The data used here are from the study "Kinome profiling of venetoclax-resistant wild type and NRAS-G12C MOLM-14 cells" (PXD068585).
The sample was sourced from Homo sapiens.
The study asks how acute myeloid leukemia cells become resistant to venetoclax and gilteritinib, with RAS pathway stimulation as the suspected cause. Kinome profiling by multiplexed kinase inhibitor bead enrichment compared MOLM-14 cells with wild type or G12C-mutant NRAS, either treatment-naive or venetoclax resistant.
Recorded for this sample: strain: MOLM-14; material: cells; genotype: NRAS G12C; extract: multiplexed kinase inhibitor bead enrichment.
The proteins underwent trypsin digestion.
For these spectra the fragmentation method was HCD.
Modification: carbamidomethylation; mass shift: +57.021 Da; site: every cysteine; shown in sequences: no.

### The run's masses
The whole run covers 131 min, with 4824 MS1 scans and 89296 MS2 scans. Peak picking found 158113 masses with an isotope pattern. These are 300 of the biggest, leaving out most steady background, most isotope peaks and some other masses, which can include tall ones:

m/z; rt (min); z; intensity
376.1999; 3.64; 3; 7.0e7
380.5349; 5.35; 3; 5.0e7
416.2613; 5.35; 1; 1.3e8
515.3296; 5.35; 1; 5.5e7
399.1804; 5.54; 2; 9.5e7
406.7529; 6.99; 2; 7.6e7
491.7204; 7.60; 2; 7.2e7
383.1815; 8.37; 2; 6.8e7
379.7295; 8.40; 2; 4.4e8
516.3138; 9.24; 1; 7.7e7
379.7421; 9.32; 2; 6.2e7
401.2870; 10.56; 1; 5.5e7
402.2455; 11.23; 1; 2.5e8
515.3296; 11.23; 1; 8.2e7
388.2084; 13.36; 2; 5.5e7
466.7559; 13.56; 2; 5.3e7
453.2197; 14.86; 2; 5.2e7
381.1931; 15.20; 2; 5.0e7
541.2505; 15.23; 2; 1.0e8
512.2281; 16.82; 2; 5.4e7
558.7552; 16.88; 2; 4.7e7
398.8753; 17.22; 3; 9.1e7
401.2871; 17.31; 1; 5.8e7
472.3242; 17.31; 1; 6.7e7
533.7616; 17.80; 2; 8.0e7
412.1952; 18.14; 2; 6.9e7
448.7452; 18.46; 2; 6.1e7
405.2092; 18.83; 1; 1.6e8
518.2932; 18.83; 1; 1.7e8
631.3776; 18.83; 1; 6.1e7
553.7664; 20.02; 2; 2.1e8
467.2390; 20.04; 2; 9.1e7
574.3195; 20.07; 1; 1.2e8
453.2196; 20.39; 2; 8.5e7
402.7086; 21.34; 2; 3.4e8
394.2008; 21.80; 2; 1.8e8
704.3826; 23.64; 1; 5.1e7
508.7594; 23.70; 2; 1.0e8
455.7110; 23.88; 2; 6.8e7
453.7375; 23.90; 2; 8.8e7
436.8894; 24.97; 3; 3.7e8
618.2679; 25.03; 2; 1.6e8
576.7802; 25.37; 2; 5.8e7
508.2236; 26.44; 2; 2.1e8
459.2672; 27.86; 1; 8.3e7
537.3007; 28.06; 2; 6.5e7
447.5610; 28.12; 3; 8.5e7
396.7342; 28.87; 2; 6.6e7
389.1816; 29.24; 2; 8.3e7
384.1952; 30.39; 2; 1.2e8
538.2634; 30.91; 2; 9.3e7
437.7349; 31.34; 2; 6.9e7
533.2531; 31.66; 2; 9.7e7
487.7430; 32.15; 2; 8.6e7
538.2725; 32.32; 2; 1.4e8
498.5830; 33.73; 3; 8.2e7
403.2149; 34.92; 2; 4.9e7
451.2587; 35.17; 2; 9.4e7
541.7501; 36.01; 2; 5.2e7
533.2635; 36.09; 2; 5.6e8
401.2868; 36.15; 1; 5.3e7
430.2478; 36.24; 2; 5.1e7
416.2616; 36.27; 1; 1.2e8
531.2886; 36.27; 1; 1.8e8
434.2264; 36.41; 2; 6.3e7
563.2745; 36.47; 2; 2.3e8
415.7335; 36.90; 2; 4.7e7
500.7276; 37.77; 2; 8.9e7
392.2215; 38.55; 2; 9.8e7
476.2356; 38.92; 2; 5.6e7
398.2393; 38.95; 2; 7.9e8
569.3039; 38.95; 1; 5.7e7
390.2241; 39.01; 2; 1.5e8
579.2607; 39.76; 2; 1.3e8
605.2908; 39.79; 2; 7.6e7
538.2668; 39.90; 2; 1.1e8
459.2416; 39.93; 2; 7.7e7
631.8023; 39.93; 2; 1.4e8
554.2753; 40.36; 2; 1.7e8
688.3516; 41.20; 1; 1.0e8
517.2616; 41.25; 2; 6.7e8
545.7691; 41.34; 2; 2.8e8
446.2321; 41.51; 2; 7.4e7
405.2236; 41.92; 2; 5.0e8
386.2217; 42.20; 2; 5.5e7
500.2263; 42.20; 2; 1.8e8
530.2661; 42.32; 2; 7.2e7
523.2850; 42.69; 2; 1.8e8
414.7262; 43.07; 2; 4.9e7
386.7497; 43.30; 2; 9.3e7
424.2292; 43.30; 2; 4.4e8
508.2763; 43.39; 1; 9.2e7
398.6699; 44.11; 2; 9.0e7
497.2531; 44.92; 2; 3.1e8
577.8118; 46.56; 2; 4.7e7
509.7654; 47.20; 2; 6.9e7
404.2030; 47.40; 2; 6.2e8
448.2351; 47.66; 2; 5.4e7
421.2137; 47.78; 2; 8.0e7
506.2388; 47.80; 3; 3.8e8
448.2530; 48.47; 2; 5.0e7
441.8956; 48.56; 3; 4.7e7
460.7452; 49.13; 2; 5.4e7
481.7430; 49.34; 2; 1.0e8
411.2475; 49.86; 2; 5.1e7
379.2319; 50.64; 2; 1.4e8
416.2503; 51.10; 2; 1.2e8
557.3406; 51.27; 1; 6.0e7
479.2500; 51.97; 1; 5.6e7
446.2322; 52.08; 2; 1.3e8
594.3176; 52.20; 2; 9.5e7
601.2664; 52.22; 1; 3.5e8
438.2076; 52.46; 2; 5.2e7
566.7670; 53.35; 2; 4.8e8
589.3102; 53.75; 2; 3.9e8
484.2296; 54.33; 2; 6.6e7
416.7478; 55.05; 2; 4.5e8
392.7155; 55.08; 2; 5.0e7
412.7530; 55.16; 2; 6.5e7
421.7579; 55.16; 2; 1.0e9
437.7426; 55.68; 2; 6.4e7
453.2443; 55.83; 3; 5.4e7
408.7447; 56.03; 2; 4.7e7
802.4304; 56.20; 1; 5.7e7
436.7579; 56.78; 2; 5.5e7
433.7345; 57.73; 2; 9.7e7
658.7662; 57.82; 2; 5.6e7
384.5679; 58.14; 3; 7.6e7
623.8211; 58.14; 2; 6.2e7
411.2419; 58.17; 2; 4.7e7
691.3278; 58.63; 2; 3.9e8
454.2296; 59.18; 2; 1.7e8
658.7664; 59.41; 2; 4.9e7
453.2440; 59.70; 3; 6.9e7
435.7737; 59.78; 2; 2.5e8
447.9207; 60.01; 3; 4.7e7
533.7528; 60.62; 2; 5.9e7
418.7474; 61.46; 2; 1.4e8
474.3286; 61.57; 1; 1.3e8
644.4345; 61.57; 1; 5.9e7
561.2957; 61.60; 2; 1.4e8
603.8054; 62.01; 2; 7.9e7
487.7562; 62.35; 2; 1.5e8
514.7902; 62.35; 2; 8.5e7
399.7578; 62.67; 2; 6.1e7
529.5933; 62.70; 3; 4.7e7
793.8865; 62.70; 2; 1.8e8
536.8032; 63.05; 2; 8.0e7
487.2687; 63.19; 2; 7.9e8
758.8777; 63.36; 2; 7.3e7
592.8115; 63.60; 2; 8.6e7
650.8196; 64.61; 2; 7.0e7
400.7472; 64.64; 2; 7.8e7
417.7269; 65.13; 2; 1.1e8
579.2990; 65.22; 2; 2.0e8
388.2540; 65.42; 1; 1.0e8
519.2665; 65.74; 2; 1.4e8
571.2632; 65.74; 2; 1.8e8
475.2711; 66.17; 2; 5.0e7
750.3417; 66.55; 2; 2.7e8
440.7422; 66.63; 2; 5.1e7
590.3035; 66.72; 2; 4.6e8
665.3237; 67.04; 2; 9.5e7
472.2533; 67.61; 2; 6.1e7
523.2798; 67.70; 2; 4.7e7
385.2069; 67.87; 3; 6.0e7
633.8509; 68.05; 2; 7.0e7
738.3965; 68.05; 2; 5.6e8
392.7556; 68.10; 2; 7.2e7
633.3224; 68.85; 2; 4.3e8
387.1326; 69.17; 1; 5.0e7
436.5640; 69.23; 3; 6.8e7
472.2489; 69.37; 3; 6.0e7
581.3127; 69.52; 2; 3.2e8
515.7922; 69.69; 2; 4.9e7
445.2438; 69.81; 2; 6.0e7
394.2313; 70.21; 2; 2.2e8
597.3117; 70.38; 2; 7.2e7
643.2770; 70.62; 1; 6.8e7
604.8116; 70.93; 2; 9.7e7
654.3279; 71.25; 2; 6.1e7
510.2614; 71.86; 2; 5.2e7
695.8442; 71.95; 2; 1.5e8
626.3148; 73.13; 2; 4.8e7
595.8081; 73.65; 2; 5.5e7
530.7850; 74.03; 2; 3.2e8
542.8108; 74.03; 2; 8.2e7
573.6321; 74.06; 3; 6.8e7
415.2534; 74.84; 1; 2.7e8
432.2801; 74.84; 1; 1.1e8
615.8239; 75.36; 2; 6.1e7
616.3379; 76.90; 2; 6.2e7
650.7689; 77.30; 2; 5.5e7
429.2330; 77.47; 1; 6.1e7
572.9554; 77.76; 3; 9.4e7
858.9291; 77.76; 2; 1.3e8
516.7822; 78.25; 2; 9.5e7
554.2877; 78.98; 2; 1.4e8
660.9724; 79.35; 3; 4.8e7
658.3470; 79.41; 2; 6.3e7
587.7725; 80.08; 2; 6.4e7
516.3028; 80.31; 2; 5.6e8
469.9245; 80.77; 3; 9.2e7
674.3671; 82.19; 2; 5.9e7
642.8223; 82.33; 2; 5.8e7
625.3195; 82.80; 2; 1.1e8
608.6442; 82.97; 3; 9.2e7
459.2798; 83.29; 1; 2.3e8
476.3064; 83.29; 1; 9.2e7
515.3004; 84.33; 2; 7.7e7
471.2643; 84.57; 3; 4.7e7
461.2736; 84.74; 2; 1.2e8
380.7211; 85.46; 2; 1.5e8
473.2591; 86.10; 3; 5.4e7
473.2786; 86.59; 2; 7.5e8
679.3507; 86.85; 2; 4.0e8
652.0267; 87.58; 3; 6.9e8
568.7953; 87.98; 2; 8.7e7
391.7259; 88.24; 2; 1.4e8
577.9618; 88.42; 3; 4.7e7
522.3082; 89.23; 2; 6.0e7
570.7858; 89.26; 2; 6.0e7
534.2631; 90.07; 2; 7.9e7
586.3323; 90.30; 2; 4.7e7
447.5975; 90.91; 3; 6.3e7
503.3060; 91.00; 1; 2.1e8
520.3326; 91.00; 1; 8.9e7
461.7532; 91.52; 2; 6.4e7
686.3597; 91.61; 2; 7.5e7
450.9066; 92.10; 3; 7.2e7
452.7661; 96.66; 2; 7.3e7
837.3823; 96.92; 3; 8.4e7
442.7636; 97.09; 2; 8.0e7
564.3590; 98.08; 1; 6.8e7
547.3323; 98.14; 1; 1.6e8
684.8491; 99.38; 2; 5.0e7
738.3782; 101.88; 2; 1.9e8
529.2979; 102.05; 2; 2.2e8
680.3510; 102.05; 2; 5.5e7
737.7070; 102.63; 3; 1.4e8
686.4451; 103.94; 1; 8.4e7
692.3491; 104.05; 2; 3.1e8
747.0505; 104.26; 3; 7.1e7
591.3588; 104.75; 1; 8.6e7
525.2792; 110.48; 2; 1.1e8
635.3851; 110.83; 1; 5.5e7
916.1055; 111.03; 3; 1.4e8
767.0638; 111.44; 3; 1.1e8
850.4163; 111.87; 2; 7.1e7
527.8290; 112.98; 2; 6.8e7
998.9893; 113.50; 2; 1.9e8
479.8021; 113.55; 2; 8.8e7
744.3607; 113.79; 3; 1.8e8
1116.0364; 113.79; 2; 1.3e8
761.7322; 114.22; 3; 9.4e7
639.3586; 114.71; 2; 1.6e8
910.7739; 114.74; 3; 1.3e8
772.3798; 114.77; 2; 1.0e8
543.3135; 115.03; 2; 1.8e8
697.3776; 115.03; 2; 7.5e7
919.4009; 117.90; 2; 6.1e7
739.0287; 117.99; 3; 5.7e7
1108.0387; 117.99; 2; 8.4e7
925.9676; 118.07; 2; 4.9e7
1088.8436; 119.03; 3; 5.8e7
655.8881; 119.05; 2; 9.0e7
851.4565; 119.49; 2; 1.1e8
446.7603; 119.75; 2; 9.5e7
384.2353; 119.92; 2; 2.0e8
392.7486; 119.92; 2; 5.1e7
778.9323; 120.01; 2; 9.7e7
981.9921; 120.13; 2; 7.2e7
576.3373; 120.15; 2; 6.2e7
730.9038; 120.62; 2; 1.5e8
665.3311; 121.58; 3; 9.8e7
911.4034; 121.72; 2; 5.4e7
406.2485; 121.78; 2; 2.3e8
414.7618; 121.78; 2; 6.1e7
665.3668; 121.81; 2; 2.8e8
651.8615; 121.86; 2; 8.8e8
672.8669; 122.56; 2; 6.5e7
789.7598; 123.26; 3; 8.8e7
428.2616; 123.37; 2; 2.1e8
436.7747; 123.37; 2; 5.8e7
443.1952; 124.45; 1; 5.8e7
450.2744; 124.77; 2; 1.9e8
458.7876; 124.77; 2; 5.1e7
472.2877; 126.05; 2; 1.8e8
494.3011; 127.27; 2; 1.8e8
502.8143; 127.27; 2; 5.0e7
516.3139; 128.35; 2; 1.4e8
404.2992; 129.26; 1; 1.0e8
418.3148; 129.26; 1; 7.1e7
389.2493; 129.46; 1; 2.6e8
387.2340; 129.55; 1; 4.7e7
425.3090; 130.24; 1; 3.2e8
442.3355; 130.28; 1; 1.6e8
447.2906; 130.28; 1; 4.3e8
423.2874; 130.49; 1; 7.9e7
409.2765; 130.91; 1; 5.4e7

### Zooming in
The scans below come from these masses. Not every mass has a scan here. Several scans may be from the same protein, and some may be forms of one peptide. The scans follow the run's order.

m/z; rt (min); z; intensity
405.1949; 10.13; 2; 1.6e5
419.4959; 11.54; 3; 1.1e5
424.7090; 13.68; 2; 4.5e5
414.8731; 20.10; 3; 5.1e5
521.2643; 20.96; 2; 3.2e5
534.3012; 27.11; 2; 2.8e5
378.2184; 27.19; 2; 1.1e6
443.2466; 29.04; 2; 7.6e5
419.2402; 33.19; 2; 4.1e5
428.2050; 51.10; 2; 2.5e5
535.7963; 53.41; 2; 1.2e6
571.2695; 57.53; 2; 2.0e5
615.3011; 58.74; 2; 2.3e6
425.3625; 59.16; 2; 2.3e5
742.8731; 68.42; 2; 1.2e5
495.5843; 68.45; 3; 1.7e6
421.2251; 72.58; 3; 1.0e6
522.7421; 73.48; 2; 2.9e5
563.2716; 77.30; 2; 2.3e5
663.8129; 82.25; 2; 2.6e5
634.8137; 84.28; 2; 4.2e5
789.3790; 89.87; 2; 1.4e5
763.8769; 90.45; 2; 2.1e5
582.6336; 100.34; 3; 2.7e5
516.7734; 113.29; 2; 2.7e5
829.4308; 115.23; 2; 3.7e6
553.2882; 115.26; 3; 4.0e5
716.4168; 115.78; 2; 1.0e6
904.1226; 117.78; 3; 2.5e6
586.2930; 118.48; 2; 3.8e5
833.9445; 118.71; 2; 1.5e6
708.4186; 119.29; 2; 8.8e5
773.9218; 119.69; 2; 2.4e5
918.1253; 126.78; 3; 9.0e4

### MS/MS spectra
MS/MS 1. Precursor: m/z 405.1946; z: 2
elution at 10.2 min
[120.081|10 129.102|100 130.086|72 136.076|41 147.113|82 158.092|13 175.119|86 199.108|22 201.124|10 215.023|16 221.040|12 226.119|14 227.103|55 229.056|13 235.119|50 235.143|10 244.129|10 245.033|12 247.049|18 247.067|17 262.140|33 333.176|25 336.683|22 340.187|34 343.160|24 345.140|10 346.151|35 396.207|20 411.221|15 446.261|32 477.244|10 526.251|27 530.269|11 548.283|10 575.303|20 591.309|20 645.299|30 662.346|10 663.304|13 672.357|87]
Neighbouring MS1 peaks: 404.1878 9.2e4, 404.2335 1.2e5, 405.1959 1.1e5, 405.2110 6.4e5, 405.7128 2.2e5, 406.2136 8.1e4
Peaks accounted for: y1+ +R (175.119), y5+ (591.309), y6+ +A (662.346), y1-NH3+ (158.092), y4-NH3++ (244.129)
Rank 1: M[Oxidation]ASSIER (likely)
From: Heterogeneous nuclear ribonucleoprotein M (HNRNPM, P52272), if the peptide is right

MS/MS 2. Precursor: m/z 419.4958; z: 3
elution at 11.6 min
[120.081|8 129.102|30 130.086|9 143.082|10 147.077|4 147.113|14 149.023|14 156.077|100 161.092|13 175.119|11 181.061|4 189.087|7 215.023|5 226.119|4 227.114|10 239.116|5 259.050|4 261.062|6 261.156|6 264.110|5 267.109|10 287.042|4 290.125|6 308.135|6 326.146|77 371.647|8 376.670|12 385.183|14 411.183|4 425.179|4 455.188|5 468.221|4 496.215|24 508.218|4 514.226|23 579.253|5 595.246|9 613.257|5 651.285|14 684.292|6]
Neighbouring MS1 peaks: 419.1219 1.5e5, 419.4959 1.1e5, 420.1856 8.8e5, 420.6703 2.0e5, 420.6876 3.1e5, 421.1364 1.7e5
Peaks accounted for: no assignments
Rank 1: no peptide assigned

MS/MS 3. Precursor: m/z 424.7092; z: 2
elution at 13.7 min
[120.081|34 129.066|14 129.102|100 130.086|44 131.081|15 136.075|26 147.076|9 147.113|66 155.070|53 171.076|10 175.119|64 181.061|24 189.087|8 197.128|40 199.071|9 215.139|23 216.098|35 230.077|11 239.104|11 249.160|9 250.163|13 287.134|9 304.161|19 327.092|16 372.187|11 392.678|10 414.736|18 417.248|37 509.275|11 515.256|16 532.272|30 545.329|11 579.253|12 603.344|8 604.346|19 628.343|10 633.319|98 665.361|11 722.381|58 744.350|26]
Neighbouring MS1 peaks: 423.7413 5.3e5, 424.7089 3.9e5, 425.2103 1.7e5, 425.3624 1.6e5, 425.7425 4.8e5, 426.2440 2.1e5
Peaks accounted for: y1+ +R (175.119), y2+ +E (304.161), y3+ +I (417.248), y4+ +D (532.272), y5+ +T (633.319), b2+ +SQ (216.098), y2-NH3+ (287.134), y6-NH3+ (744.350), y6-H2O++ (372.187), b2-NH3+ (199.071)
Rank 1: SQTDIER (near certain)
From: Oxysterol-binding protein-related protein 3 (OSBPL3, Q9H4L5)

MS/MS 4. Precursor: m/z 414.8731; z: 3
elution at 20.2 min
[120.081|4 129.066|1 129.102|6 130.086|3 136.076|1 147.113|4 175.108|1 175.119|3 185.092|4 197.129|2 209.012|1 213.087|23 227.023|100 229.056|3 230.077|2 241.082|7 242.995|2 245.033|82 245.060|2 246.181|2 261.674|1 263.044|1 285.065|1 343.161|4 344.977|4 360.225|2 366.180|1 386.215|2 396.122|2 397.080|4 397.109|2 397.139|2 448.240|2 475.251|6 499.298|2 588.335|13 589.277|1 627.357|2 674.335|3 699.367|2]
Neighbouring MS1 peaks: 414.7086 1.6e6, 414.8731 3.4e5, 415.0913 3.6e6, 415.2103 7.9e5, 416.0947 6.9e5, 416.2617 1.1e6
Peaks accounted for: y1+ +K (147.113), y5+ (589.277), y1-H2O+ (129.102), y1-NH3+ (130.086), imm. F (120.081)
Rank 1: FLHQQPANCK (toss-up)
From: Cyclin-A2 (CCNA2, P20248), if the peptide is right

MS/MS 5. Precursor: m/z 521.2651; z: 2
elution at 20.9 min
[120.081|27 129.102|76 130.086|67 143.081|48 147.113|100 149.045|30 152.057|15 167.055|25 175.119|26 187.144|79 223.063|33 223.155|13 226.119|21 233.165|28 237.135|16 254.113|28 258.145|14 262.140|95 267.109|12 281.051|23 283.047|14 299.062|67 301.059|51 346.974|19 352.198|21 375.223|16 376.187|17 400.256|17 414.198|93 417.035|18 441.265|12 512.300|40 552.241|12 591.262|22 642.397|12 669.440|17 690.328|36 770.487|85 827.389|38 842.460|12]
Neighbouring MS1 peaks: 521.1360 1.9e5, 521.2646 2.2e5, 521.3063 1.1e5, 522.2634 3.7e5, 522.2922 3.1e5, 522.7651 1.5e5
Peaks accounted for: y1+ +K (147.113), y5+ (591.262), y6+ +V (690.328), y7+ +H (827.389), y7++ (414.198), b3+ +TIH (352.198), y1-H2O+ (129.102), y1-NH3+ (130.086), y2-H2O+ (258.145), a2+ (187.144)
Rank 1: TIHVDEAEK (near certain)
From: Cyclin-A2 (CCNA2, P20248)

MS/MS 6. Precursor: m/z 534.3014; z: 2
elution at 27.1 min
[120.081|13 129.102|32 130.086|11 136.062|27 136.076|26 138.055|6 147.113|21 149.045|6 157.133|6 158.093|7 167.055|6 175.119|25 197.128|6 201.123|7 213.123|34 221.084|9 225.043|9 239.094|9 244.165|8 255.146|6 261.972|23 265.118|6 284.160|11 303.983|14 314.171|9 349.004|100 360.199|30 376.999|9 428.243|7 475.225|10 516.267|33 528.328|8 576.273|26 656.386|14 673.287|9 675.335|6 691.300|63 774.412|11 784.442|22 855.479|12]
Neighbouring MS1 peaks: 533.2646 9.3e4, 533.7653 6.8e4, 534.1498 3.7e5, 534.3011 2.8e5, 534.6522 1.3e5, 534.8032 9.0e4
Peaks accounted for: y1+ +K (147.113), y2+ +P (244.165), y4+ +QR (528.328), y5+ +Q (656.386), y6+ +Q (784.442), y7+ +A (855.479), y7++ (428.243), b2+ +[Acetyl]-GL (213.123), b3+ +A (284.160), y1-H2O+ (129.102), y1-NH3+ (130.086)
Rank 1: [Acetyl]-GLAQQQRPK (likely)
From: Cyclin-A2 (CCNA2, P20248), if the peptide is right

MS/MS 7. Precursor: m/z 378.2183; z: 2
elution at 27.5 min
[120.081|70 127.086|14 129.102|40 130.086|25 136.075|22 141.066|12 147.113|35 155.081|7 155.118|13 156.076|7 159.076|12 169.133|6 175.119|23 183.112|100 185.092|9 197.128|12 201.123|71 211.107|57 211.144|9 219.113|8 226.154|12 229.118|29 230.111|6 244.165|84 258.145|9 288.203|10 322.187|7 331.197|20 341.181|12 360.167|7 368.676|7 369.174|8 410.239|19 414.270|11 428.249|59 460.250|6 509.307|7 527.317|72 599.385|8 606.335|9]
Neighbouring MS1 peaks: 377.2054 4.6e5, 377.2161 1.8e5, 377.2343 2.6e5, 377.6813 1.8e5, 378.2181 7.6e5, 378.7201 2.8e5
Peaks accounted for: y1+ +K (147.113), y2+ +P (244.165), y3+ +S (331.197), y4+ +P (428.249), y5+ +V (527.317), b2+ +VE (229.118), y1-H2O+ (129.102), y1-NH3+ (130.086), y2-H2O+ (226.154), y4-H2O+ (410.239), y5-H2O+ (509.307), b2-H2O+ (211.107), a2+ (201.123), int(VP-CO) (169.133), int(PS) (185.092), int(VP) (197.128)
Rank 1: VEVPSPK (very likely)
From: Enkurin (ENKUR, Q8TC29)

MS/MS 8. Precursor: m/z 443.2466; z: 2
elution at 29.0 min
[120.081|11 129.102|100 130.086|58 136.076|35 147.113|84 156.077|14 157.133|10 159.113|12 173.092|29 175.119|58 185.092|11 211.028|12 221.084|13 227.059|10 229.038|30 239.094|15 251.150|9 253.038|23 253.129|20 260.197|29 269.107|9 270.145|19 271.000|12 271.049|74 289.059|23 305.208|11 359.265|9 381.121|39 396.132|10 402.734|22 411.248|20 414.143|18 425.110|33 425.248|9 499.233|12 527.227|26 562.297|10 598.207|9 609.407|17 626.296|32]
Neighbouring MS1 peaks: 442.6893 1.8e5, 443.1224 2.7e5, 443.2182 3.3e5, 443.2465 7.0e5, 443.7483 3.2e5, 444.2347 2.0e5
Peaks accounted for: y1+ +K (147.113), y2+ +L (260.197), y3+ +V (359.265), y5+ +HL (609.407), y5++ (305.208), b3+ +M[Oxidation]EH (414.143), b4+ +L (527.227), b5+ +V (626.296), y1-H2O+ (129.102), y1-NH3+ (130.086), b3-H2O+ (396.132), b5-CH4SO+ (562.297), a4+ (499.233), precursor-CH4SO++ (411.248)
Rank 1: M[Oxidation]EHLVLK (near certain)
From: Cyclin-A2 (CCNA2, P20248)

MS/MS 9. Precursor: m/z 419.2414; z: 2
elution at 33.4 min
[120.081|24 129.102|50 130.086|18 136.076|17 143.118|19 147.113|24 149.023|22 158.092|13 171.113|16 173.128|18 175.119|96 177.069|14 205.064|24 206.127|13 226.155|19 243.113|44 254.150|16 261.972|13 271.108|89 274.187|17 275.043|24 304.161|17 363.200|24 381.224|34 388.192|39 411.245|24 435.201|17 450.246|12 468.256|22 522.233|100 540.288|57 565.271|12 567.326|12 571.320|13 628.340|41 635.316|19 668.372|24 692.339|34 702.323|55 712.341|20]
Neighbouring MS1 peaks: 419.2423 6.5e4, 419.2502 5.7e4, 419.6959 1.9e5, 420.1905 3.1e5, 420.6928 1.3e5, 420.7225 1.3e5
Peaks accounted for: no assignments
Rank 1: no reliable match

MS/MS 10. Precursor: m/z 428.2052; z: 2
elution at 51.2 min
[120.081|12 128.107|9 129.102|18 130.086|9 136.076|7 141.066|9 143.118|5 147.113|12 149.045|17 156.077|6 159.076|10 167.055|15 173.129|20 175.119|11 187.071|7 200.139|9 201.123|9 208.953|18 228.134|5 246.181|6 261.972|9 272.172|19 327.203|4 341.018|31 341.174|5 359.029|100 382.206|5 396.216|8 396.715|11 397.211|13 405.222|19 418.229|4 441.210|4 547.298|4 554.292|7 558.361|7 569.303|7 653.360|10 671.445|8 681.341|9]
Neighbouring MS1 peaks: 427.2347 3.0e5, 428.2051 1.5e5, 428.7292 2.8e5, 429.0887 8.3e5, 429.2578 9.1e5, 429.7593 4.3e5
Peaks accounted for: y1+ +H (156.077), y4+ +GLD (441.210), y5+ +L (554.292), b2-CH4SO+ (141.066)
Rank 1: M[Oxidation]GPLGLDH (likely)
From: Heterogeneous nuclear ribonucleoprotein M (HNRNPM, P52272), if the peptide is right

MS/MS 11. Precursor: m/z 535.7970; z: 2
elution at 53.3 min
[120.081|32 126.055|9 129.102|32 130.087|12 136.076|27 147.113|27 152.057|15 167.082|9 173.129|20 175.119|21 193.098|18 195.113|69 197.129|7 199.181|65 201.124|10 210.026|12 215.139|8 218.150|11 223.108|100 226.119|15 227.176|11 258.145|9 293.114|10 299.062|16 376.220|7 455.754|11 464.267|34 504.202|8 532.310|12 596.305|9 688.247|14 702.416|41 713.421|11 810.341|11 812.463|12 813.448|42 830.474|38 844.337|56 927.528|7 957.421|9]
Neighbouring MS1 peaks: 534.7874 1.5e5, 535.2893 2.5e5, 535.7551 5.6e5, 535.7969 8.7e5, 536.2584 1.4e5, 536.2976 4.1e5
Peaks accounted for: no assignments
Rank 1: no confident match

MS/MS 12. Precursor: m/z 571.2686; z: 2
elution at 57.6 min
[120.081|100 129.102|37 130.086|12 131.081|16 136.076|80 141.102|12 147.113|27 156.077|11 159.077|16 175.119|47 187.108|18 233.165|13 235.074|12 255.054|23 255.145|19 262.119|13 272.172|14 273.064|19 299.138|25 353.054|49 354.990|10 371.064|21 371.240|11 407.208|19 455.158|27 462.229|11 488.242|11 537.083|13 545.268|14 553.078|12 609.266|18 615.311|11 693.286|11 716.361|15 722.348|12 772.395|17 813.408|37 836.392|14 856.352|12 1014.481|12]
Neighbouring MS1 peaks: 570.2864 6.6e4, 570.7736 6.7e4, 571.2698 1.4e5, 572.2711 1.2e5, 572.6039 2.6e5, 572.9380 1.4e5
Peaks accounted for: y1+ +R (175.119), y4+ +SAE (462.229), y5+ +M[Oxidation] (609.266), y6+ +I (722.348), y7+ +N (836.392), b2+ +SA (159.077), y5-CH4SO+ (545.268), y7-CH4SO+ (772.395), a2+ (131.081), imm. F (120.081)
Rank 1: SAFNIM[Oxidation]SAER (near certain)
From: Oxysterol-binding protein-related protein 3 (OSBPL3, Q9H4L5)

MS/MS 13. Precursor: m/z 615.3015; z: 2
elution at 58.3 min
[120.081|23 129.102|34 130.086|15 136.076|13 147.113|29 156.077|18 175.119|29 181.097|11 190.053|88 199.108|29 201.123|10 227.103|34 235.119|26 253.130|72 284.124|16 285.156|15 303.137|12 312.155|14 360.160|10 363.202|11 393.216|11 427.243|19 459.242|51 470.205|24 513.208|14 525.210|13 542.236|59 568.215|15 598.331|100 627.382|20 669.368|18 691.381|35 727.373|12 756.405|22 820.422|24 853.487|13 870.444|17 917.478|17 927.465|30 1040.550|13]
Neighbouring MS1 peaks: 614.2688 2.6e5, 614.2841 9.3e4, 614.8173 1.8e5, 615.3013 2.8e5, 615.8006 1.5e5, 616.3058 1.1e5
Peaks accounted for: y1+ +R (175.119), y6+ (598.331), y7+ +A (669.368), y8+ +S (756.405), y9+ +N (870.444), y10+ +G (927.465), y11+ +L (1040.550), b1+ +[Acetyl]-M[Oxidation] (190.053), b2+ +L (303.137), b3+ +G (360.160), int(LGN) (285.156)
Rank 1: [Acetyl]-M[Oxidation]LGNSAPGPATR (near certain)
From: Cyclin-A2 (CCNA2, P20248)

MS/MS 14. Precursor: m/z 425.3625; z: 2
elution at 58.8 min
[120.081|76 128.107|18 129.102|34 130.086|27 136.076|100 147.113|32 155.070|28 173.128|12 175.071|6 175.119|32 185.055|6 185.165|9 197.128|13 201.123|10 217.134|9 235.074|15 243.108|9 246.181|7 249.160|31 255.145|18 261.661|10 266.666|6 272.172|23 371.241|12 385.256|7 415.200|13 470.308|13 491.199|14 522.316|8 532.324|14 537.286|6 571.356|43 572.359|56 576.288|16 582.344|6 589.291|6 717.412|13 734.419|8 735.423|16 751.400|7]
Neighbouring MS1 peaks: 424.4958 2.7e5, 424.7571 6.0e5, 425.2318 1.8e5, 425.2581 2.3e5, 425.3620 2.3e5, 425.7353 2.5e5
Peaks accounted for: no assignments
Rank 1: no confident match

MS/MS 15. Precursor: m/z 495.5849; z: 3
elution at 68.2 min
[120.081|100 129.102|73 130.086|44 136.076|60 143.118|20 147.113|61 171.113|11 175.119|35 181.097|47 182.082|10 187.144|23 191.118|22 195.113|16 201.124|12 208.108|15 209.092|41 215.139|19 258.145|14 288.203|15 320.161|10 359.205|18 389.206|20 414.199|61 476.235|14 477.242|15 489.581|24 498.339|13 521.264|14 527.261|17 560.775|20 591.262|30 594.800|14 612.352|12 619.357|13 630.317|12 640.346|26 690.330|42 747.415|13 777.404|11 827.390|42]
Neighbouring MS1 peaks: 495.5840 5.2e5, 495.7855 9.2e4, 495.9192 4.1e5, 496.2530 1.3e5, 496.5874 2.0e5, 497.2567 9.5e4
Against scan 5, the neutral mass is about 443.22 Da heavier. The peaks in common include scan 5's y1+, y5+, y6+, y7+ and y7++.
Peaks accounted for: y1+ +K (147.113), y4+ +EAE (476.235), y5+ +D (591.262), y6+ +V (690.330), y7+ +H (827.390), y7++ (414.199), y9++ +TI (521.264), y10++ +F (594.800), y11++ +A (630.317), y1-H2O+ (129.102), y1-NH3+ (130.086), y2-H2O+ (258.145), b2-H2O+ (208.108), b2-NH3+ (209.092), b5-H2O+ (527.261), b6-H2O+ (640.346), b7-H2O+ (777.404), b7-H2O++ (389.206), b10-H2O++ (560.775), precursor-H2O+++ (489.581), int(TI-CO) (187.144), int(TI) (215.139), int(AFT) (320.161), imm. F (120.081)
Rank 1: QPAFTIHVDEAEK (near certain)
From: Cyclin-A2 (CCNA2, P20248)

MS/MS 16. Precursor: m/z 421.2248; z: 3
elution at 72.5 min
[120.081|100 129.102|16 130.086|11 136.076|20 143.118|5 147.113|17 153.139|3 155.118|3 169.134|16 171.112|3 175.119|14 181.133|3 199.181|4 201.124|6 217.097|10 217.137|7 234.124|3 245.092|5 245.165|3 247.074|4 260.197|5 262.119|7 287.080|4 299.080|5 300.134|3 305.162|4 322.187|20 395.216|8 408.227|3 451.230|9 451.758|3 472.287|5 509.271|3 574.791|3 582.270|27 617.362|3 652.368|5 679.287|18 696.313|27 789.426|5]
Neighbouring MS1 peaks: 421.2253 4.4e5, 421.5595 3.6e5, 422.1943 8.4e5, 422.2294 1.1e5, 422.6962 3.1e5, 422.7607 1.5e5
Peaks accounted for: y1+ +K (147.113), y2+ +L (260.197), y5+ +QTY (652.368), y6+ +H (789.426), y6++ (395.216), y7++ +L (451.758), y8++ +D (509.271), y9++ +M (574.791), y1-H2O+ (129.102), y1-NH3+ (130.086), a2+ (217.137), imm. Y (136.076)
Rank 1: LMDLHQTYLK (near certain)
From: Cyclin-A2 (CCNA2, P20248)

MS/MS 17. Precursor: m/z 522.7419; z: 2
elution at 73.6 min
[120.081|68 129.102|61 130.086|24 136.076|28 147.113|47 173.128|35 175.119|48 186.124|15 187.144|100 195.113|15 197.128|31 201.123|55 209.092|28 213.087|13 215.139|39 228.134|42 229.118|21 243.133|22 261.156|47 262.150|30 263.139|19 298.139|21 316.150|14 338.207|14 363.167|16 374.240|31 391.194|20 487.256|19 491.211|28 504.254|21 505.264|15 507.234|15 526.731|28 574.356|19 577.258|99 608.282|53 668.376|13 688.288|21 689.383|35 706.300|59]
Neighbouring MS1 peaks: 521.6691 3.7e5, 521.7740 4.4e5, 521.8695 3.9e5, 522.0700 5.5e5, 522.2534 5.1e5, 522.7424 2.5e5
Peaks accounted for: y1+ +R (175.119), y4+ +NSM (507.234), y5+ +T (608.282), b2+ +[Gln->pyro-Glu]-QP (209.092)
Rank 1: [Gln->pyro-Glu]-QPDITNSMR (very likely)
From: Cyclin-A2 (CCNA2, P20248)

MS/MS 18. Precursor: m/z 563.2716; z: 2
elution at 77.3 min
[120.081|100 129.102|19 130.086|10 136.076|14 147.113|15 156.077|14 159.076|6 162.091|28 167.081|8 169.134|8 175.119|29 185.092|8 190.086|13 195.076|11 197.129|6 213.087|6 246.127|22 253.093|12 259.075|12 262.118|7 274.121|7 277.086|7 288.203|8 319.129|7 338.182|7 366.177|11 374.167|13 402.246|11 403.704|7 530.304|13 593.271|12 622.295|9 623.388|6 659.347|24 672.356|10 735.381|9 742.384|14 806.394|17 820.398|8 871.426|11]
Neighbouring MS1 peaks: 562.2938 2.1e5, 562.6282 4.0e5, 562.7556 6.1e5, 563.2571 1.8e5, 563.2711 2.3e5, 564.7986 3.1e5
Against scan 12, the neutral mass is about 15.99 Da lighter. Recurring here: scan 12's b2+ and y1+. Shifted by that mass: that scan's y5+ to 593.271, y7+ to 820.398.
Peaks accounted for: y1+ +R (175.119), y5+ (593.271), y7+ +NI (820.398), b2+ +SA (159.076), imm. F (120.081)
Rank 1: SAFNIMSAER (very likely)
From: Oxysterol-binding protein-related protein 3 (OSBPL3, Q9H4L5)

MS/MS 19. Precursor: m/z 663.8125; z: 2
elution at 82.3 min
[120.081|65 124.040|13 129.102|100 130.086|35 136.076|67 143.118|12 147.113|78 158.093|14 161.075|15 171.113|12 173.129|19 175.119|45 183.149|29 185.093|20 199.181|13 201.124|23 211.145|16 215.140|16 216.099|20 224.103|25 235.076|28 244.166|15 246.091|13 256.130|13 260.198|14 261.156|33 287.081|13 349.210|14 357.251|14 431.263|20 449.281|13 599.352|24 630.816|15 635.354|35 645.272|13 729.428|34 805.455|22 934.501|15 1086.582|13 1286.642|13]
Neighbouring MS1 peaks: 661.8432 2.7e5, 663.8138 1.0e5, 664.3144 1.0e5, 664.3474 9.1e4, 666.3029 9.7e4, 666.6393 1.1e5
Peaks accounted for: y1+ +K (147.113), y2+ +N (261.156), y4+ +GI (431.263), y6+ +GF (635.354), y8+ +GI (805.455), y9+ +E (934.501), b3+ +GMG (246.091), y1-H2O+ (129.102), y1-NH3+ (130.086), a2+ (161.075), imm. F (120.081)
Rank 1: GMGM[Oxidation]EGIGFGINK (near certain)
From: Heterogeneous nuclear ribonucleoprotein M (HNRNPM, P52272)

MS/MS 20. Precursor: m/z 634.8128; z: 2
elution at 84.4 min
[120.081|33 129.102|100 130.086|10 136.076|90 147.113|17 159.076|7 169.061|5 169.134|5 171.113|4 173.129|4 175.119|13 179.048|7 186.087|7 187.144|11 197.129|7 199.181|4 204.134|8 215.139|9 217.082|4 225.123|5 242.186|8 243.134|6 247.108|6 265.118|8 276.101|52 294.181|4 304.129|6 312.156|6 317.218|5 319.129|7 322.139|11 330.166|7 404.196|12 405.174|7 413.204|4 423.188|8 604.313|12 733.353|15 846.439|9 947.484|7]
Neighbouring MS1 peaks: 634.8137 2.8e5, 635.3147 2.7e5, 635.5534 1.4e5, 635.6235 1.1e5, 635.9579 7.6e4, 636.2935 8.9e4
Peaks accounted for: y1+ +C (179.048), y2+ +P (276.101), y3+ +K (404.196), y5+ +SL (604.313), y6+ +E (733.353), y7+ +L (846.439), y8+ +T (947.484), b2+ +TG (159.076), b3+ +Y (322.139), b4+ +T (423.188), b3-H2O+ (304.129), b4-H2O+ (405.174), int(TL-CO) (187.144), int(TL-H2O) (197.129), int(TL) (215.139), int(ES) (217.082), int(LE-H2O) (225.123), int(LK) (242.186), int(LE) (243.134), int(YT-H2O) (247.108), int(YT) (265.118), int(LES-H2O) (312.156), int(LES) (330.166), imm. Y (136.076)
Rank 1: TGYTLESLKPC (near certain)
From: Cyclin-A2 (CCNA2, P20248)

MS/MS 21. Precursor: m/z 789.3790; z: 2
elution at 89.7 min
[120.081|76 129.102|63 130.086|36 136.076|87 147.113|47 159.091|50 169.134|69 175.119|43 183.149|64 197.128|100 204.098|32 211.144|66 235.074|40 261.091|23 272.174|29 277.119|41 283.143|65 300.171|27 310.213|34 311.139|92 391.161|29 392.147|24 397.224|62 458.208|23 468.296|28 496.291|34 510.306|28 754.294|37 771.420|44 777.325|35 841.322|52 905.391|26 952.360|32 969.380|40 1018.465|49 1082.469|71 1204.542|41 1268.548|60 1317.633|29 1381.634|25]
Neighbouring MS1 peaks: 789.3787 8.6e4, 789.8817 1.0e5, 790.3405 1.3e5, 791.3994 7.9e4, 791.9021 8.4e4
Peaks accounted for: y1+ +K (147.113), y6+ (754.294), y7+ +S (841.322), y8+ +Q (969.380), y9+ +L (1082.469), y10+ +W (1268.548), y11+ +L (1381.634), b2+ +VP (197.128), b3+ +L (310.213), b4+ +W (496.291), y1-H2O+ (129.102), y1-NH3+ (130.086), y7-CH4SO+ (777.325), y8-CH4SO+ (905.391), y8-NH3+ (952.360), y9-CH4SO+ (1018.465), y10-CH4SO+ (1204.542), y11-CH4SO+ (1317.633), a2+ (169.134), a4+ (468.296), int(PLW) (397.224), int(PLWL) (510.306), imm. W (159.091)
Rank 1: VPLWLQSSEDM[Oxidation]EK (near certain)
From: Oxysterol-binding protein-related protein 3 (OSBPL3, Q9H4L5)

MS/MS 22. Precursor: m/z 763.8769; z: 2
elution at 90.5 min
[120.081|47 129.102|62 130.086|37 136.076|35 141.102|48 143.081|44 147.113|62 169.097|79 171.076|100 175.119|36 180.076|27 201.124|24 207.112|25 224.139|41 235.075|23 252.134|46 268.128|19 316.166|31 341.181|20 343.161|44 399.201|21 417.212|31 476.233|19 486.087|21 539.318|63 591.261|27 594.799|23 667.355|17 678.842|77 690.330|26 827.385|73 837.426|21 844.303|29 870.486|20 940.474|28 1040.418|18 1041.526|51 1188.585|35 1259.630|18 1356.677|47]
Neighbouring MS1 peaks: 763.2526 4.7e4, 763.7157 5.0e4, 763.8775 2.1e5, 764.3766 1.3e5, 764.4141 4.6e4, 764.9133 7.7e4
Compared with scan 15, the neutral mass is about 42.01 Da heavier. The peaks in common include scan 15's y1+, y4+, y5+, y6+, y7+ and y10++.
Peaks accounted for: y1+ +K (147.113), y4+ +EAE (476.233), y5+ +D (591.261), y6+ +V (690.330), y7+ +H (827.385), y8+ +I (940.474), y9+ +T (1041.526), y10+ +F (1188.585), y10++ (594.799), y11+ +A (1259.630), y12+ +P (1356.677), y12++ (678.842), b1+ +[Acetyl]-Q (171.076), b2+ +P (268.128), b7+ (837.426), y1-H2O+ (129.102), y1-NH3+ (130.086), a1+ (143.081), int(PA-CO) (141.102), int(PA) (169.097), int(PAF) (316.166), int(PAFT) (417.212), int(PAFTIH) (667.355), imm. F (120.081)
Rank 1: [Acetyl]-QPAFTIHVDEAEK (very likely)
From: Cyclin-A2 (CCNA2, P20248)

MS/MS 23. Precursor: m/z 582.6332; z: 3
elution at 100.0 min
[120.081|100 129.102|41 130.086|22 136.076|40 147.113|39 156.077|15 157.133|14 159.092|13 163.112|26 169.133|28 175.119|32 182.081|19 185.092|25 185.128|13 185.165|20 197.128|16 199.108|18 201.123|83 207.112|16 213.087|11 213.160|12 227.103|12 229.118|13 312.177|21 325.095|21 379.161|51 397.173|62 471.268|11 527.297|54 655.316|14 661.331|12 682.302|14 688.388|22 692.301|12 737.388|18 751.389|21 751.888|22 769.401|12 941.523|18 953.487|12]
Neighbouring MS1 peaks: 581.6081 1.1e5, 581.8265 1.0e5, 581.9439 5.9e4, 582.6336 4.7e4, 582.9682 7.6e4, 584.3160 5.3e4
Peaks accounted for: y1+ +K (147.113), y4+ +PPW (527.297), y11++ (661.331), b2+ +DL (229.118), y1-H2O+ (129.102), y1-NH3+ (130.086), y3-NH3++ (207.112), a2+ (201.123), int(PVNDEH) (692.301), imm. W (159.092)
Rank 1: DLPVNDEHVTVPPWK (very likely)
From: Cyclin-A2 (CCNA2, P20248)

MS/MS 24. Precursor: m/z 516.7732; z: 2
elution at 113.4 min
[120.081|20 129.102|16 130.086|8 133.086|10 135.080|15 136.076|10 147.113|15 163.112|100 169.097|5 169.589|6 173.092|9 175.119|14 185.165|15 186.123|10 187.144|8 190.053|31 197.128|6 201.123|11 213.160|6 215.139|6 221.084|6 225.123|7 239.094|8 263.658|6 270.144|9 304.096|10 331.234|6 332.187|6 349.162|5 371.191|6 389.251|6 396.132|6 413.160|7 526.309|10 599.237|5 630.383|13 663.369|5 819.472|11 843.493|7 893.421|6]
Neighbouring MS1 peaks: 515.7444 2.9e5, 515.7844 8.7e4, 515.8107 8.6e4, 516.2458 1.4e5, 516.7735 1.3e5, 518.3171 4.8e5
Peaks accounted for: y1+ +K (147.113), y3+ +AL (331.234), y6+ +LAD (630.383), y8+ +NV (843.493), b1+ +[Acetyl]-M[Oxidation] (190.053), b2+ +N (304.096), y1-H2O+ (129.102), y1-NH3+ (130.086)
Rank 1: [Acetyl]-M[Oxidation]NVLADALK (very likely)
From: Small ribosomal subunit protein uS8 (RPS15A, P62244)

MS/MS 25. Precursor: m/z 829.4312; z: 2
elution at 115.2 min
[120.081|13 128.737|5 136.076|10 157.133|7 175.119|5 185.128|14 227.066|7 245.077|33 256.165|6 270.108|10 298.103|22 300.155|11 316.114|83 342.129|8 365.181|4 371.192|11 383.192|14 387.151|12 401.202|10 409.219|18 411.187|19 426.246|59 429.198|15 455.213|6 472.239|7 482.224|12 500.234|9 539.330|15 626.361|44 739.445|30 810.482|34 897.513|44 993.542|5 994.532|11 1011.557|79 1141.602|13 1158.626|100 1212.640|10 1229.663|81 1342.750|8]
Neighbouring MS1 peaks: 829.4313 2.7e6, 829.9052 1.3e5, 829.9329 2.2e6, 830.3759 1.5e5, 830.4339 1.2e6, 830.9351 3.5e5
Peaks accounted for: y1+ +R (175.119), y4+ +PGP (426.246), y5+ +L (539.330), y6+ +S (626.361), y7+ +I (739.445), y8+ +A (810.482), y9+ +S (897.513), y10+ +N (1011.557), y11+ +F (1158.626), y12+ +A (1229.663), y13+ +L (1342.750), b2+ +ED (245.077), b3+ +A (316.114), b4+ +L (429.198), b5+ +A (500.234), y4-NH3+ (409.219), y10-H2O+ (993.542), y10-NH3+ (994.532), y11-NH3+ (1141.602), y12-NH3+ (1212.640), b2-H2O+ (227.066), b3-H2O+ (298.103), b4-H2O+ (411.187), b5-H2O+ (482.224), a4+ (401.202), a5+ (472.239), int(AL-CO) (157.133), int(AL) (185.128), int(ALA) (256.165), int(DAL) (300.155), int(DALA) (371.192), imm. F (120.081)
Rank 1: EDALAFNSAISLPGPR (near certain)
From: Cyclin-A2 (CCNA2, P20248)

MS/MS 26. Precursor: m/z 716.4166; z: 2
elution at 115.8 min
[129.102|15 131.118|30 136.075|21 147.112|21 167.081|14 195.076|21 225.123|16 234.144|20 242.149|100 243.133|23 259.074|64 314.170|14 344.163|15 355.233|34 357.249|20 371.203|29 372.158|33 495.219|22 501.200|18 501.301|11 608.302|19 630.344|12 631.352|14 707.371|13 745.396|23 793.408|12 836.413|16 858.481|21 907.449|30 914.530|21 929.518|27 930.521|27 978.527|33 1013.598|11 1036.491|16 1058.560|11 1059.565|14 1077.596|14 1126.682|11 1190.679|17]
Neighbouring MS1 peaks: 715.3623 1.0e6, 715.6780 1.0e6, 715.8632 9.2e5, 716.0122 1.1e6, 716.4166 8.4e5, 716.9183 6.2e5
Peaks accounted for: y1+ +K (147.112), y2+ +S (234.144), y10+ (978.527), y11+ +V (1077.596), y12+ +L (1190.679), b2+ +LQ (242.149), b3+ +L (355.233), y1-H2O+ (129.102), y10-CH4SO+ (914.530), y11-CH4SO+ (1013.598), y12-CH4SO+ (1126.682), b2-NH3+ (225.123)
Rank 1: LQLVGTAAM[Oxidation]LLASK (very likely)
From: Cyclin-A2 (CCNA2, P20248) (or a close relative)

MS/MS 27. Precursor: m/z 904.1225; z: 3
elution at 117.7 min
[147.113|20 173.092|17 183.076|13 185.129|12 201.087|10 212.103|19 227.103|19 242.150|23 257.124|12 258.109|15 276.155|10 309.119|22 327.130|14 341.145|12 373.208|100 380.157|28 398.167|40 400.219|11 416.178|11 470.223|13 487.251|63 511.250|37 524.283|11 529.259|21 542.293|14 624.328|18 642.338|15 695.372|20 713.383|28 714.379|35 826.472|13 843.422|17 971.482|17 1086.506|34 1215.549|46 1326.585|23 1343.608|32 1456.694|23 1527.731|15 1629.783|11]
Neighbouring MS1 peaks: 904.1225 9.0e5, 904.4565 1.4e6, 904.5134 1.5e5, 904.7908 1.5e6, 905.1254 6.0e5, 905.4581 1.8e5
Peaks accounted for: y1+ +K (147.113), y2+ +E (276.155), y3+ +P (373.208), y4+ +N (487.251), y6+ +NI (714.379), y7+ +E (843.422), y8+ +Q (971.482), y9+ +D (1086.506), y10+ +E (1215.549), y11+ +Q (1343.608), y12+ +L (1456.694), y13+ +A (1527.731), b2+ +EA (201.087), b3+ +G (258.109), b5+ +SA (416.178), b6+ +L (529.259), b8+ +LA (713.383), b9+ +L (826.472), y4-NH3+ (470.223), y11-NH3+ (1326.585), b2-H2O+ (183.076), b4-H2O+ (327.130), b5-H2O+ (398.167), b6-H2O+ (511.250), b8-H2O+ (695.372), a2+ (173.092), int(AL) (185.129), int(NP) (212.103), int(PE) (227.103), int(LQ) (242.150), int(QQ) (257.124), int(NPE) (341.145)
Rank 1: EAGSALLALQQTALQEDQENINPEK (near certain)
From: Cyclin-A2 (CCNA2, P20248)

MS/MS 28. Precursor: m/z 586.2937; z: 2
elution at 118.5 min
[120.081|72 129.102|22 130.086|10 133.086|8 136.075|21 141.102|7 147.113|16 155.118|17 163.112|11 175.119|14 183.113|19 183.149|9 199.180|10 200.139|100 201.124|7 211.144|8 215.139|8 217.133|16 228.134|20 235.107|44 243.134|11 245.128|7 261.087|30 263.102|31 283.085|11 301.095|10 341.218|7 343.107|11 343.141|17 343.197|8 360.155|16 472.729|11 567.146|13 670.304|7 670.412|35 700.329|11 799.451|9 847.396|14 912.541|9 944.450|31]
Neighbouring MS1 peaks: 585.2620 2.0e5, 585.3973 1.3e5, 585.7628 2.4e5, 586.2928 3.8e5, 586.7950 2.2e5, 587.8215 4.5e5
Peaks accounted for: y1+ +K (147.113), y5+ (700.329), y6+ +F (847.396), y7+ +P (944.450), y7++ (472.729), b2+ +NL (228.134), y1-H2O+ (129.102), y1-NH3+ (130.086), a2+ (200.139), int(PFD) (360.155), imm. F (120.081)
Rank 1: NLPFDFTW[Trp->Kynurenin]K (very likely)
From: Heterogeneous nuclear ribonucleoprotein M (HNRNPM, P52272)

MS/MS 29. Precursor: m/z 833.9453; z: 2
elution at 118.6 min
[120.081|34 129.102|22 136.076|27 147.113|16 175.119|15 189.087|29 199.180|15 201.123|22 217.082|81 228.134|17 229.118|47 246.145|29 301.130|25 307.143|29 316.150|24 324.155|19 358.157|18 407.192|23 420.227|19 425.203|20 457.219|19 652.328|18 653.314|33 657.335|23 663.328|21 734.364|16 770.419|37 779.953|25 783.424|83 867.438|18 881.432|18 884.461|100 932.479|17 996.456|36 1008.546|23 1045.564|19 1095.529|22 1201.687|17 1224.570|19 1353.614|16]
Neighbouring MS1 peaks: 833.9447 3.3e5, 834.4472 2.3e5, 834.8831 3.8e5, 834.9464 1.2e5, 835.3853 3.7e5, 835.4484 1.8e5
Peaks accounted for: y2+ +NL (246.145), y7+ (783.424), b2+ +YH (301.130), b4+ +GV (457.219), b6+ +SL (657.335), b7+ +L (770.419), b8+ +N (884.461), y2-H2O+ (228.134), y2-NH3+ (229.118), b8-NH3+ (867.438), int(PPE) (324.155), int(PPET) (425.203), int(PPETLN) (652.328), imm. Y (136.076)
Rank 1: YHGVSLLNPPETLNL (near certain)
From: Cyclin-A2 (CCNA2, P20248)
Apparently also in the isolation window: SEVEEVDFAGWLCK (2+), giving y1+ (147.113), b2+ (217.082), y2+ (307.143), b3+ (316.150), y3+ (420.227), y5+ (663.328), y6+ (734.364), y7+ (881.432), y8+ (996.456), y9+ (1095.529), y10+ (1224.570), y11+ (1353.614)

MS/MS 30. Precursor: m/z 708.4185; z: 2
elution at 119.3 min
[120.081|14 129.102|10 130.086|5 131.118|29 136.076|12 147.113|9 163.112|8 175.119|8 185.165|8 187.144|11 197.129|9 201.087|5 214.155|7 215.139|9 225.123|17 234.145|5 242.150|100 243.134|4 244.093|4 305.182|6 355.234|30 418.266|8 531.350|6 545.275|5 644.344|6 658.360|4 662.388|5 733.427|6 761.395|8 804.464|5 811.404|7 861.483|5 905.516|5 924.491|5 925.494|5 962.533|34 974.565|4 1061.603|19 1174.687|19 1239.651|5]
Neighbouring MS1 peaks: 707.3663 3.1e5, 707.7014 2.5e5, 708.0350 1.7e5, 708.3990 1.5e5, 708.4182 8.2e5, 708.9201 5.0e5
Relative to scan 26, this peptide measures about 16.00 Da lighter. Shared peaks include scan 26's b2+, b3+, y1+ and y2+. Moved by the same mass: scan 26's y10+ to 962.533, y11+ to 1061.603, y12+ to 1174.687.
Peaks accounted for: y1+ +K (147.113), y2+ +S (234.145), y3+ +A (305.182), y4+ +L (418.266), y5+ +L (531.350), y6+ +M (662.388), y7+ +A (733.427), y8+ +A (804.464), y9+ +T (905.516), y10+ +G (962.533), y11+ +V (1061.603), y12+ +L (1174.687), b2+ +LQ (242.150), b3+ +L (355.234), y1-H2O+ (129.102), y1-NH3+ (130.086), b2-NH3+ (225.123), a2+ (214.155)
Rank 1: LQLVGTAAMLLASK (near certain)
From: Cyclin-A2 (CCNA2, P20248) (or a close relative)

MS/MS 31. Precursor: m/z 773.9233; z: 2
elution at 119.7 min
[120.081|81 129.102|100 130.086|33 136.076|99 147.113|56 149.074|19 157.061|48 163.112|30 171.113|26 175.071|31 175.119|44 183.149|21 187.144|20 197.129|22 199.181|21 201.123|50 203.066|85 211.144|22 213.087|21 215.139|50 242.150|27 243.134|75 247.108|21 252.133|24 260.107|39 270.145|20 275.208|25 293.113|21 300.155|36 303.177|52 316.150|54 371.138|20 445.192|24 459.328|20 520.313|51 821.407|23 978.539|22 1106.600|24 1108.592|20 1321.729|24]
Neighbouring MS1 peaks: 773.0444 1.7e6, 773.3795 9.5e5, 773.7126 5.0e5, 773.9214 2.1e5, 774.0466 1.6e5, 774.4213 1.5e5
Peaks accounted for: y1+ +K (147.113), y4+ +PYL (520.313), y7+ +DAD (821.407), b2+ +LG (171.113), b3+ +E (300.155), y1-H2O+ (129.102), y1-NH3+ (130.086), imm. Y (136.076)
Rank 1: LGELSLIDADPYLK (very likely)
From: Cyclin-A2 (CCNA2, P20248)

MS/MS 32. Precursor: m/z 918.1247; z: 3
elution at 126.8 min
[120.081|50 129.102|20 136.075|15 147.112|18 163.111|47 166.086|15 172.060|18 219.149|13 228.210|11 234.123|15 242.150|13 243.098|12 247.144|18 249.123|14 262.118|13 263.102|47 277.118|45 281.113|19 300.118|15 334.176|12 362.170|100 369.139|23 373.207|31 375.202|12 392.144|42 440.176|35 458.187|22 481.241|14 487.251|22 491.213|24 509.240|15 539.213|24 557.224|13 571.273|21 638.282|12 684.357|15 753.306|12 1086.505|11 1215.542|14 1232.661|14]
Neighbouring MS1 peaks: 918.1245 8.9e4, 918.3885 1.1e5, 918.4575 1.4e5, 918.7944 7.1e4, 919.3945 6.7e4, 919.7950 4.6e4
Peaks accounted for: y1+ +K (147.112), y3+ +PE (373.207), y4+ +N (487.251), y9+ (1086.505), y10+ +E (1215.542), b1+ +[Acetyl]-E (172.060), b2+ +A (243.098), b3+ +G (300.118), b5+ +SA (458.187), b6+ +L (571.273), b7+ +L (684.357), y1-H2O+ (129.102), b4-H2O+ (369.139), b5-H2O+ (440.176)
Rank 1: [Acetyl]-EAGSALLALQQTALQEDQENINPEK (toss-up)
From: Cyclin-A2 (CCNA2, P20248), if the peptide is right

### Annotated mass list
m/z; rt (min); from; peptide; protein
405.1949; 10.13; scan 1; M[Oxidation]ASSIER (uncertain); HNRNPM, if the peptide is right
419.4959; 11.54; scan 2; unlabelled; -
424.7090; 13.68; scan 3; SQTDIER; OSBPL3
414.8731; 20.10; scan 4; FLHQQPANCK (only a guess); CCNA2, if the peptide is right
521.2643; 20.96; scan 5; TIHVDEAEK; CCNA2
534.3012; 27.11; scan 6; [Acetyl]-GLAQQQRPK (uncertain); CCNA2, if the peptide is right
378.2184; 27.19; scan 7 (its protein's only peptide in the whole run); VEVPSPK; ENKUR (rests on one peptide)
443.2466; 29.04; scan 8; M[Oxidation]EHLVLK; CCNA2
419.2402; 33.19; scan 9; unlabelled; -
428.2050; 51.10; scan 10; M[Oxidation]GPLGLDH (uncertain); HNRNPM, if the peptide is right
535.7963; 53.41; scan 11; unlabelled; -
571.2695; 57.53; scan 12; SAFNIM[Oxidation]SAER; OSBPL3
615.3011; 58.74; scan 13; [Acetyl]-M[Oxidation]LGNSAPGPATR; CCNA2
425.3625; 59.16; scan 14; unlabelled; -
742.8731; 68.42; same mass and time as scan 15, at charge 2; QPAFTIHVDEAEK; CCNA2
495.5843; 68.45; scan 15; QPAFTIHVDEAEK; CCNA2
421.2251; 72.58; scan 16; LMDLHQTYLK; CCNA2
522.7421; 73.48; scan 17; [Gln->pyro-Glu]-QPDITNSMR; CCNA2
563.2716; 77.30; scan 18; SAFNIMSAER; OSBPL3
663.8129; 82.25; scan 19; GMGM[Oxidation]EGIGFGINK; HNRNPM
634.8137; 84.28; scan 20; TGYTLESLKPC; CCNA2
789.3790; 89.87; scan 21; VPLWLQSSEDM[Oxidation]EK; OSBPL3
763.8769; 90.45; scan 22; [Acetyl]-QPAFTIHVDEAEK; CCNA2
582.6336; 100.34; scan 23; DLPVNDEHVTVPPWK; CCNA2
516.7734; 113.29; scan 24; [Acetyl]-M[Oxidation]NVLADALK; RPS15A
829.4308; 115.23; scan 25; EDALAFNSAISLPGPR; CCNA2
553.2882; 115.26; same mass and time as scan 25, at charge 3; EDALAFNSAISLPGPR; CCNA2
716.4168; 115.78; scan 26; LQLVGTAAM[Oxidation]LLASK; CCNA2 (or a close relative)
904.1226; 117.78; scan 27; EAGSALLALQQTALQEDQENINPEK; CCNA2
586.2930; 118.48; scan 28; NLPFDFTW[Trp->Kynurenin]K; HNRNPM
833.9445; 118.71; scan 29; YHGVSLLNPPETLNL; CCNA2
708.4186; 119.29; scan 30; LQLVGTAAMLLASK; CCNA2 (or a close relative)
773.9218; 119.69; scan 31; LGELSLIDADPYLK; CCNA2
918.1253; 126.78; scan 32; [Acetyl]-EAGSALLALQQTALQEDQENINPEK (only a guess); CCNA2, if the peptide is right

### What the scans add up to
- Scans 3, 12, 18 and 21: 3 peptides of Oxysterol-binding protein-related protein 3 (OSBPL3, Q9H4L5). These scans cover residues 86-92, 209-221 and 349-358 of its 887 residues.
- Scans 5, 8, 13, 15, 16, 17, 20, 22, 23, 25, 26, 27, 29, 30 and 31: 13 peptides of Cyclin-A2 (CCNA2, P20248). These scans cover residues 1-37, 77-91, 96-108, 123-138, 203-211, 253-266, 294-300, 336-349, 380-400 and 418-432 of its 432 residues. 1 of the peptides could also come from a close relative. Scans 4, 6 and 32 may belong here too.
- Scans 19 and 28: 2 peptides of Heterogeneous nuclear ribonucleoprotein M (HNRNPM, P52272). These scans cover residues 333-345 and 659-667 of its 730 residues. Scans 1 and 10 may belong here too.